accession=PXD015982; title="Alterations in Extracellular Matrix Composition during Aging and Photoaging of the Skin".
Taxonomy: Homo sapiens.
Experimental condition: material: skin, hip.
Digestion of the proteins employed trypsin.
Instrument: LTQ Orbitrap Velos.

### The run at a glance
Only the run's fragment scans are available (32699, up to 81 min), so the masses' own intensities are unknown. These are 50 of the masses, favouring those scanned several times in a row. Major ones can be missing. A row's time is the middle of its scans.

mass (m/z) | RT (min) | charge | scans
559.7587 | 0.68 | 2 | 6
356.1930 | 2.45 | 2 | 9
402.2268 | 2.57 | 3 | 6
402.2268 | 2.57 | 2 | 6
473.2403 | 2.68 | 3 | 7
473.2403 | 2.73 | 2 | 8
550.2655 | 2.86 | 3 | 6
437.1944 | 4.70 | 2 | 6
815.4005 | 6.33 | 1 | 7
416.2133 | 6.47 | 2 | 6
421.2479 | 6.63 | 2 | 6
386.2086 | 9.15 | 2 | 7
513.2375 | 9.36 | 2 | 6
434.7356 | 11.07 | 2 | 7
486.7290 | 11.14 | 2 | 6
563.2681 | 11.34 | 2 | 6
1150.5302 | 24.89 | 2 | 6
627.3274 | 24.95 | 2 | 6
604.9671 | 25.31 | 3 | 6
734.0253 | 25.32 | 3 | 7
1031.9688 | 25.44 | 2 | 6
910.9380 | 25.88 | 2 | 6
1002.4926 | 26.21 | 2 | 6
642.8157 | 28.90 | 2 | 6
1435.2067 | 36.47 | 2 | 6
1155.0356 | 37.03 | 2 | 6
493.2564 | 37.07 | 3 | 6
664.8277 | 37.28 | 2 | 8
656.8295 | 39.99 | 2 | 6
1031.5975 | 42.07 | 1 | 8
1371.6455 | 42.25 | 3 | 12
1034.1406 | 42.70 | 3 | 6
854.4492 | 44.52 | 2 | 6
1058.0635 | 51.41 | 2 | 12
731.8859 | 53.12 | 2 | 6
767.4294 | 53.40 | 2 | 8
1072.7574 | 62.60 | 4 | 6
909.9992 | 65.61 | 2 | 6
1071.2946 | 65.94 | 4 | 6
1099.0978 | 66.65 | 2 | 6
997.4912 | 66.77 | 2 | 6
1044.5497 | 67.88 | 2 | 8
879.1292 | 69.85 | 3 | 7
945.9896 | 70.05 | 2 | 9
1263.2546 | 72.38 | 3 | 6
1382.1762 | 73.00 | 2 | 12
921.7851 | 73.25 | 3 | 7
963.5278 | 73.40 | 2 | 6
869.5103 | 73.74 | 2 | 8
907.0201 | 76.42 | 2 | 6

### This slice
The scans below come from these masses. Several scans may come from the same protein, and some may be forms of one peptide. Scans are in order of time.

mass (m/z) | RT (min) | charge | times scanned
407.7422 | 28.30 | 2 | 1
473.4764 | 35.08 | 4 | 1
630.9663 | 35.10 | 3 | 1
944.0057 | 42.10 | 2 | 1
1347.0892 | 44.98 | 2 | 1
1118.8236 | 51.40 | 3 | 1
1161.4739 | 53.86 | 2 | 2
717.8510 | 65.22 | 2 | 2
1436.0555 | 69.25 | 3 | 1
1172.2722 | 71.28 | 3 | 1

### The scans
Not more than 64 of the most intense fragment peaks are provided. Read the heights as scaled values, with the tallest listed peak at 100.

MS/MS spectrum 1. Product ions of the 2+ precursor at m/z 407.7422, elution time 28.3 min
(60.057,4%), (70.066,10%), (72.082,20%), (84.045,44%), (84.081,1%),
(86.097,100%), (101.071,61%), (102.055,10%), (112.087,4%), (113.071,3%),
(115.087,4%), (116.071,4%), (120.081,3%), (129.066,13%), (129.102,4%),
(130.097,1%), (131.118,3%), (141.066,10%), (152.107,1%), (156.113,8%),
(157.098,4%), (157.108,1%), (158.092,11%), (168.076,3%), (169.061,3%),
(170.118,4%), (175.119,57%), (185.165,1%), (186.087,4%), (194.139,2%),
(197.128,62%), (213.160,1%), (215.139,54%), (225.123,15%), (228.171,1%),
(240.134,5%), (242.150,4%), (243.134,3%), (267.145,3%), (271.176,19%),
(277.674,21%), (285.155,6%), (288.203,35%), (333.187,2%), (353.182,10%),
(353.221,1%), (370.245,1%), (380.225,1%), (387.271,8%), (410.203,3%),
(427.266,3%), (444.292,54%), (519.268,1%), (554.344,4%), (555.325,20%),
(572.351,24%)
Assignment: ELQGVLR 0.99
Matched peaks: 175.119 = y1, 288.203 = y2, 387.271 = y3, 444.292 = y4, 572.351 = y5, 243.134 = b2, 157.108 = y1-H2O, 158.092 = y1-NH3, 271.176 = y2-NH3, 370.245 = y3-NH3, 427.266 = y4-NH3, 555.325 = y5-NH3, 225.123 = b2-H2O, 353.182 = b3-H2O, 410.203 = b4-H2O, 102.055 = a1, 215.139 = a2, 129.102 = internal GV-CO, 157.098 = internal GV, 185.165 = internal VL-CO, 186.087 = internal QG, 213.160 = internal VL, 242.150 = internal LQ, 285.155 = internal QGV, 72.082 = imm V, 84.045 = imm E-H2O, 86.097 = imm L/I, 101.071 = imm Q, 112.087 = imm R-NH3

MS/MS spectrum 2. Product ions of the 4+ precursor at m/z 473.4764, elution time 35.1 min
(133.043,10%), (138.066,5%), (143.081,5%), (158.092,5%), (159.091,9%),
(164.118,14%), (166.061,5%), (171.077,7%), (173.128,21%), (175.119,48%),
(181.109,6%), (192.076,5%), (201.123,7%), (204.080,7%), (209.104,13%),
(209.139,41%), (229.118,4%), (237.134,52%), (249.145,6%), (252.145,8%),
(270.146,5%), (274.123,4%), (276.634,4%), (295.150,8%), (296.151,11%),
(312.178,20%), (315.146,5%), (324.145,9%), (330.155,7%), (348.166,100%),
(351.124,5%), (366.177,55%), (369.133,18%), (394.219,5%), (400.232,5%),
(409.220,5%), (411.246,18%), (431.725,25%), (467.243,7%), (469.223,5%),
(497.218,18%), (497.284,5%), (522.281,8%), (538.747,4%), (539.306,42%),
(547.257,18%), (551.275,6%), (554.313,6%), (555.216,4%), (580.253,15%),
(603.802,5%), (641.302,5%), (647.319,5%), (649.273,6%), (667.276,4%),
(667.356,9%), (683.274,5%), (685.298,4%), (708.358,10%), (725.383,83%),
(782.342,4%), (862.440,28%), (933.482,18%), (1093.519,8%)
Assignment: HVEMTSLC[+57.0215]AHWQVHR 0.99
Matched peaks: 175.119 = y1, 312.178 = y2, 411.246 = y3, 539.306 = y4, 725.383 = y5, 862.440 = y6, 431.725 = y6²⁺, 933.482 = y7, 467.243 = y7²⁺, 1093.519 = y8, 547.257 = y8²⁺, 603.802 = y9²⁺, 647.319 = y10²⁺, 237.134 = b2, 366.177 = b3, 497.218 = b4, 685.298 = b6, 158.092 = y1-NH3, 295.150 = y2-NH3, 394.219 = y3-NH3, 522.281 = y4-NH3, 708.358 = y5-NH3, 538.747 = y8-NH3²⁺, 348.166 = b3-H2O, 580.253 = b5-H2O, 209.139 = a2, 469.223 = p-NH3⁴⁺, 173.128 = internal SL-CO, 181.109 = internal AH-CO, 201.123 = internal SL, 209.104 = internal AH, 229.118 = internal VE, 274.123 = internal LC[+57.0215], 296.151 = internal HW-CO, 315.146 = internal WQ, 324.145 = internal HW, 369.133 = internal C[+57.0215]AH, 551.275 = internal HWQV, 555.216 = internal C[+57.0215]AHW, 133.043 = imm C(cam), 159.091 = imm W

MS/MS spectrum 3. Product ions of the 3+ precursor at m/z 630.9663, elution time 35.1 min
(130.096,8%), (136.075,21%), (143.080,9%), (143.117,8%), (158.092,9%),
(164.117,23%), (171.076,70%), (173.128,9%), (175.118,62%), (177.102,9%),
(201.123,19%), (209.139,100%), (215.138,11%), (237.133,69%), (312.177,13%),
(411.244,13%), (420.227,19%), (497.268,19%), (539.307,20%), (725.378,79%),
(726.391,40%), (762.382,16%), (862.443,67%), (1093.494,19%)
Same neutral mass as scan 2, at another charge and at about the same time. Shared peaks include that scan's b2, y1, y2, y3, y4, y5, y6 and y8.
Assignment: HVEMTSLC[+57.0215]AHWQVHR 0.99
Matched peaks: 175.118 = y1, 312.177 = y2, 411.244 = y3, 539.307 = y4, 725.378 = y5, 862.443 = y6, 1093.494 = y8, 237.133 = b2, 158.092 = y1-NH3, 209.139 = a2, 173.128 = internal SL-CO, 201.123 = internal SL

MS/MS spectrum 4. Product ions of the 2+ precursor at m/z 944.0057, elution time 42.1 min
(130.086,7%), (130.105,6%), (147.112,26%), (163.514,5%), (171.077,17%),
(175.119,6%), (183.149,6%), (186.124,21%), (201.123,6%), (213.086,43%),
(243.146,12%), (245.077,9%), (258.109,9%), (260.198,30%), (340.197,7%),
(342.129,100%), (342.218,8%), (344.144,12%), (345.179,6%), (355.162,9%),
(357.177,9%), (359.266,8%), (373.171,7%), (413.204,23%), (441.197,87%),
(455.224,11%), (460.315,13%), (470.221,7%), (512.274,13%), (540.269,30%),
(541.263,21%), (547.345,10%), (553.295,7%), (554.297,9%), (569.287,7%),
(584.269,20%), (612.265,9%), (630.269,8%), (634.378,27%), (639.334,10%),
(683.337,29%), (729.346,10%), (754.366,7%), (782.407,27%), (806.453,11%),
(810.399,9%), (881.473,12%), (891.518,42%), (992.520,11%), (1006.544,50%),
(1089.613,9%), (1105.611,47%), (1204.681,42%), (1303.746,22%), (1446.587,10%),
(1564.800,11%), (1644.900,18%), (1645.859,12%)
Assignment: GGKPDEVVVDGTVSSTVLK 0.99
Matched peaks: 147.112 = y1, 260.198 = y2, 359.266 = y3, 460.315 = y4, 547.345 = y5, 634.378 = y6, 891.518 = y9, 1006.544 = y10, 1105.611 = y11, 1204.681 = y12, 1303.746 = y13, 243.146 = b3, 340.197 = b4, 455.224 = b5, 584.269 = b6, 683.337 = b7, 782.407 = b8, 881.473 = b9, 130.086 = y1-NH3, 186.124 = internal GK, 201.123 = internal TV, 213.086 = internal PD, 245.077 = internal DE, 342.129 = internal PDE, 344.144 = internal DEV, 345.179 = internal GTVS, 373.171 = internal VDGT, 441.197 = internal PDEV, 540.269 = internal PDEVV, 639.334 = internal PDEVVV

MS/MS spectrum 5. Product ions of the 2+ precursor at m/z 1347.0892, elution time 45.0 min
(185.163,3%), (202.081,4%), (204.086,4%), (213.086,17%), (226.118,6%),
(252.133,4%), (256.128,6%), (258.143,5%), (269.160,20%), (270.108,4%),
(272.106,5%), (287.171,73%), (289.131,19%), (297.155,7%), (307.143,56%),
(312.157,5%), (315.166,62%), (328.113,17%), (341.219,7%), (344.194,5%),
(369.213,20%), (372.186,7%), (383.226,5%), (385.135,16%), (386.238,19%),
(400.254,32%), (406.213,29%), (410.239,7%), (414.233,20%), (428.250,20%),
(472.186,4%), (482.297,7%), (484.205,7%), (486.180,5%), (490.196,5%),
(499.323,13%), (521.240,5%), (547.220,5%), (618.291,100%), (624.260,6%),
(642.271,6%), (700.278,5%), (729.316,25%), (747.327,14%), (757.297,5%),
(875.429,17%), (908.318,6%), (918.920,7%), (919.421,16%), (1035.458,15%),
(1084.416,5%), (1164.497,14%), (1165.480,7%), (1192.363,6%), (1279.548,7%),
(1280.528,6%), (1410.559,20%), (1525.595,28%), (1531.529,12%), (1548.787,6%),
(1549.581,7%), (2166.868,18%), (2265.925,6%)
Assignment: GSGIIVGPDDSAVDMDEC[+57.0215]KEPDVC[+57.0215]K 0.99
Matched peaks: 307.143 = y2, 406.213 = y3, 521.240 = y4, 618.291 = y5, 747.327 = y6, 875.429 = y7, 1035.458 = y8, 1164.497 = y9, 1410.559 = y11, 1525.595 = y12, 2166.868 = y19, 2265.925 = y20, 202.081 = b3, 315.166 = b4, 428.250 = b5, 289.131 = y2-H2O, 729.316 = y6-H2O, 297.155 = b4-H2O, 410.239 = b5-H2O, 287.171 = a4, 400.254 = a5, 213.086 = internal PD, 258.143 = internal KE, 270.108 = internal GPD, 312.157 = internal PDV, 328.113 = internal PDD, 385.135 = internal GPDD, 472.186 = internal PDVC[+57.0215], 486.180 = internal PDDSA, 547.220 = internal EC[+57.0215]KE

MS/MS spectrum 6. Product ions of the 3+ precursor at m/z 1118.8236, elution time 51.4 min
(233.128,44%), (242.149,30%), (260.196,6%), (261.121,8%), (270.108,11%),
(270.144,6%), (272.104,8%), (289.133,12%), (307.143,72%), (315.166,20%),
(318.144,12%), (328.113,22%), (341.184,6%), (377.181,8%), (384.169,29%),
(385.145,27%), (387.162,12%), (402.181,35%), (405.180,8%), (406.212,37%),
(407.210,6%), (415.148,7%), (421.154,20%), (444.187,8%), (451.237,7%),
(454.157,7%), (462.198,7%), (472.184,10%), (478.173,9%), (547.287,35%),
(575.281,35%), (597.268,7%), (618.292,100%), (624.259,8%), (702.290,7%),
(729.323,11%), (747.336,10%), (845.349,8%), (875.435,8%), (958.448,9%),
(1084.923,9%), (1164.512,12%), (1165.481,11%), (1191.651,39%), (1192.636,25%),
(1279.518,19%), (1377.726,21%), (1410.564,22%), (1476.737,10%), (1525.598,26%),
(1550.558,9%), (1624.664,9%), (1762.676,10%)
Against scan 5, this peptide measures about 661.29 Da heavier. Recurring here: scan 5's y2, y3, y5, y6, y7, y9, y11 and y12.
Assignment: QIC[+57.0215]PYGSGIIVGPDDSAVDMDEC[+57.0215]KEPDVC[+57.0215]K 0.90
Matched peaks: 307.143 = y2, 406.212 = y3, 261.121 = y4²⁺, 618.292 = y5, 747.336 = y6, 875.435 = y7, 1164.512 = y9, 1279.518 = y10, 1410.564 = y11, 1525.598 = y12, 1624.664 = y13, 242.149 = b2, 402.181 = b3, 289.133 = y2-H2O, 729.323 = y6-H2O, 384.169 = b3-H2O, 702.290 = b6-NH3, 958.448 = b9-H2O, 270.108 = internal GPD, 315.166 = internal GSGI, 318.144 = internal PYG, 328.113 = internal PDD, 405.180 = internal PYGS, 415.148 = internal PDDS, 421.154 = internal C[+57.0215]PY, 462.198 = internal PYGSG, 472.184 = internal PDVC[+57.0215], 478.173 = internal C[+57.0215]PYG, 575.281 = internal PYGSGI

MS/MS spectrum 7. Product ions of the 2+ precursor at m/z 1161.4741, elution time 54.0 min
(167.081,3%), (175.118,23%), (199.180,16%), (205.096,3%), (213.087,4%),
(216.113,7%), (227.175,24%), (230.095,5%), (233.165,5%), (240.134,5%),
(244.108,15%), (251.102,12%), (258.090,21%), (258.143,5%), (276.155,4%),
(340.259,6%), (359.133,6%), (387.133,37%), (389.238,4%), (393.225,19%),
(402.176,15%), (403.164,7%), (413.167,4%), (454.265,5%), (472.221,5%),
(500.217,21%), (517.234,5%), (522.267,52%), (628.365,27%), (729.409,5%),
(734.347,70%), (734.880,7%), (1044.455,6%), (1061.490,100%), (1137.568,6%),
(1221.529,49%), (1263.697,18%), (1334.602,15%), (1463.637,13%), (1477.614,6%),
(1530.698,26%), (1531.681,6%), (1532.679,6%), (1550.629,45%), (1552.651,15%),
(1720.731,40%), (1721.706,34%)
Assignment: GEGWGDPC[+57.0215]ELC[+57.0215]PTEPDEAFR 0.90
Matched peaks: 175.118 = y1, 393.225 = y3, 522.267 = y4, 734.347 = y6, 1061.490 = y9, 1221.529 = y10, 1334.602 = y11, 1463.637 = y12, 1720.731 = y14, 1044.455 = y9-NH3, 213.087 = internal DP, 216.113 = internal GW-CO, 230.095 = internal PC[+57.0215]-CO, 244.108 = internal GW, 258.090 = internal PC[+57.0215], 359.133 = internal WGD, 387.133 = internal PC[+57.0215]E, 403.164 = internal C[+57.0215]EL, 413.167 = internal PDEA, 472.221 = internal LC[+57.0215]PT, 500.217 = internal PC[+57.0215]EL

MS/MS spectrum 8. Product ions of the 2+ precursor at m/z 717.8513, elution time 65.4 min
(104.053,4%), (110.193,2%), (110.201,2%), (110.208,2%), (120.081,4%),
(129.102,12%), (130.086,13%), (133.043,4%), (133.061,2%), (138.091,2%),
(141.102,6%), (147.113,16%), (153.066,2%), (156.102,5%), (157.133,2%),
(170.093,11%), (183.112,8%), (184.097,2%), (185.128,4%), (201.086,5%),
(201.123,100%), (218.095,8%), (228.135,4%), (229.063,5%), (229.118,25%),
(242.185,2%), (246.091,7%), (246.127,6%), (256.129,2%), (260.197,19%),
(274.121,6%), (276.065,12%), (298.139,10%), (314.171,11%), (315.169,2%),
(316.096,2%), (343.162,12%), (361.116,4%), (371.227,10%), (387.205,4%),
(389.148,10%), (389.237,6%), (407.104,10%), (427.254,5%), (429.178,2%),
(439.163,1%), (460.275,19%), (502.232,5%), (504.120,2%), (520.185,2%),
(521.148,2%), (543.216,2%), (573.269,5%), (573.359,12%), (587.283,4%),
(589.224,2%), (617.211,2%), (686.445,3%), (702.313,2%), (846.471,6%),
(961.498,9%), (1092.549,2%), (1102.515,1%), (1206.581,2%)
Assignment: DLNMDC[+57.0215]IIAEIK 0.99
Matched peaks: 147.113 = y1, 260.197 = y2, 389.237 = y3, 460.275 = y4, 573.359 = y5, 686.445 = y6, 846.471 = y7, 961.498 = y8, 1092.549 = y9, 1206.581 = y10, 229.118 = b2, 343.162 = b3, 589.224 = b5, 129.102 = y1-H2O, 130.086 = y1-NH3, 242.185 = y2-H2O, 371.227 = y3-H2O, 201.123 = a2, 315.169 = a3, 157.133 = internal IA-CO, 185.128 = internal IA, 201.086 = internal AE, 218.095 = internal NM-CO, 228.135 = internal LN, 246.091 = internal NM, 246.127 = internal C[+57.0215]I-CO, 274.121 = internal C[+57.0215]I, 276.065 = internal DC[+57.0215], 314.171 = internal IAE, 361.116 = internal NMD, 387.205 = internal C[+57.0215]II, 389.148 = internal DC[+57.0215]I, 407.104 = internal MDC[+57.0215], 427.254 = internal IIAE, 502.232 = internal DC[+57.0215]II, 520.185 = internal MDC[+57.0215]I, 521.148 = internal NMDC[+57.0215], 104.053 = imm M, 133.043 = imm C(cam)

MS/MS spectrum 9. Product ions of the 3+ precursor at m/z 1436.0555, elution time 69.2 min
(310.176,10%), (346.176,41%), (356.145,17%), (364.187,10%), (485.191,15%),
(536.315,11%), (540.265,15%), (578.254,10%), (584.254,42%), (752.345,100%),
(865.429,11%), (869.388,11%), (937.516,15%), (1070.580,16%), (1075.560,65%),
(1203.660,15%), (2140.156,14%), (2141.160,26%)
Assignment: VTYMTAQGDPEEEVIGTVM[+15.9949]VPGSQNNLLLKPLLPDTEYK 0.50; else VTYM[+15.9949]TAQGDPEEEVIGTVMVPGSQNNLLLKPLLPDTEYK 0.10; else anything else 0.40
These differ only in where the modification sits.
Matched peaks (top candidate): 310.176 = y2, 540.265 = y4, 752.345 = y6, 865.429 = y7, 1075.560 = y9, 1203.660 = y10, 2140.156 = y19, 1070.580 = y19²⁺, 364.187 = b3, 346.176 = b3-H2O, 356.145 = internal PEE, 584.254 = internal PEEEV, 2141.160 = y19+i

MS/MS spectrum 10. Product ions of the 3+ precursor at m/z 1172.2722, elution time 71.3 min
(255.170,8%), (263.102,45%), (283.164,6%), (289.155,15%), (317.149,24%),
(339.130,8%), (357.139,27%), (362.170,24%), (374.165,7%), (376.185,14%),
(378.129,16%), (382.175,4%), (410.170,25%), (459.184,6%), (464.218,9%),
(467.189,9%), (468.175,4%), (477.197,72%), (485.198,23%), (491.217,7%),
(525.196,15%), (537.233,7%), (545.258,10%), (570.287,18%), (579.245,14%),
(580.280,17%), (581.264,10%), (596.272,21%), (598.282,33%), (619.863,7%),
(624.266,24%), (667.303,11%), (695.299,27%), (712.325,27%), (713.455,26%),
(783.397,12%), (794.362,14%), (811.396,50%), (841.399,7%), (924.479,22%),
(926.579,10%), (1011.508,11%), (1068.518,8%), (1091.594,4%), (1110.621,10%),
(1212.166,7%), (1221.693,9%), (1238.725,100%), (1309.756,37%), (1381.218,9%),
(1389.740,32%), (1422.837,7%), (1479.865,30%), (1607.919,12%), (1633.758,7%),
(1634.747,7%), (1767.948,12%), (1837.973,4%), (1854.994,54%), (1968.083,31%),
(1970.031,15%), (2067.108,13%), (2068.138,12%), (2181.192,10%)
Assignment: DVFDFIPGSDQLNVISC[+57.0215]QGLAPSQGRPGLSLVK 0.98
Matched peaks: 713.455 = y7, 926.579 = y9, 1238.725 = y12, 619.863 = y12²⁺, 1309.756 = y13, 1422.837 = y14, 1479.865 = y15, 1607.919 = y16, 1767.948 = y17, 1854.994 = y18, 1968.083 = y19, 2181.192 = y21, 1389.740 = y27²⁺, 362.170 = b3, 477.197 = b4, 624.266 = b5, 1221.693 = y12-NH3, 1837.973 = y18-NH3, 1381.218 = y27-NH3²⁺, 459.184 = b4-H2O, 596.272 = a5, 263.102 = internal FD, 357.139 = internal PGSD, 376.185 = internal DFI, 410.170 = internal FDF, 485.198 = internal PGSDQ, 598.282 = internal PGSDQL

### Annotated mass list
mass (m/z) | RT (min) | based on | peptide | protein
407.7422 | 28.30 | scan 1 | ELQGVLR | PKP1 (or a close relative)
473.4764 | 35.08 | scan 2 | HVEMTSLC[+57.0215]AHWQVHR | COL14A1
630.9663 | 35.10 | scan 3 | HVEMTSLC[+57.0215]AHWQVHR | COL14A1
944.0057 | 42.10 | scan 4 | GGKPDEVVVDGTVSSTVLK | COL14A1
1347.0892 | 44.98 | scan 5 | GSGIIVGPDDSAVDMDEC[+57.0215]KEPDVC[+57.0215]K | FBN1
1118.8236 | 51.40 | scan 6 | QIC[+57.0215]PYGSGIIVGPDDSAVDMDEC[+57.0215]KEPDVC[+57.0215]K | FBN1
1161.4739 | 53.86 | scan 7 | GEGWGDPC[+57.0215]ELC[+57.0215]PTEPDEAFR | FBN1
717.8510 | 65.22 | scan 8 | DLNMDC[+57.0215]IIAEIK | KRT85 (or a close relative)
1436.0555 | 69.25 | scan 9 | VTYMTAQGDPEEEVIGTVM[+15.9949]VPGSQNNLLLKPLLPDTEYK (uncertain) | COL14A1, if the peptide is right
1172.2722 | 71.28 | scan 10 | DVFDFIPGSDQLNVISC[+57.0215]QGLAPSQGRPGLSLVK | COL6A1

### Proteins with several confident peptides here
- Scans 2, 3 and 4: 2 peptides of Collagen alpha-1(XIV) chain (COL14A1, Q05707). These scans cover residues 392-410 and 929-943 of its 1796 residues. Scan 9 may belong here too.
- Scans 5, 6 and 7: 3 peptides of Fibrillin-1 (FBN1, P35555). These scans cover residues 2089-2138 of its 2871 residues.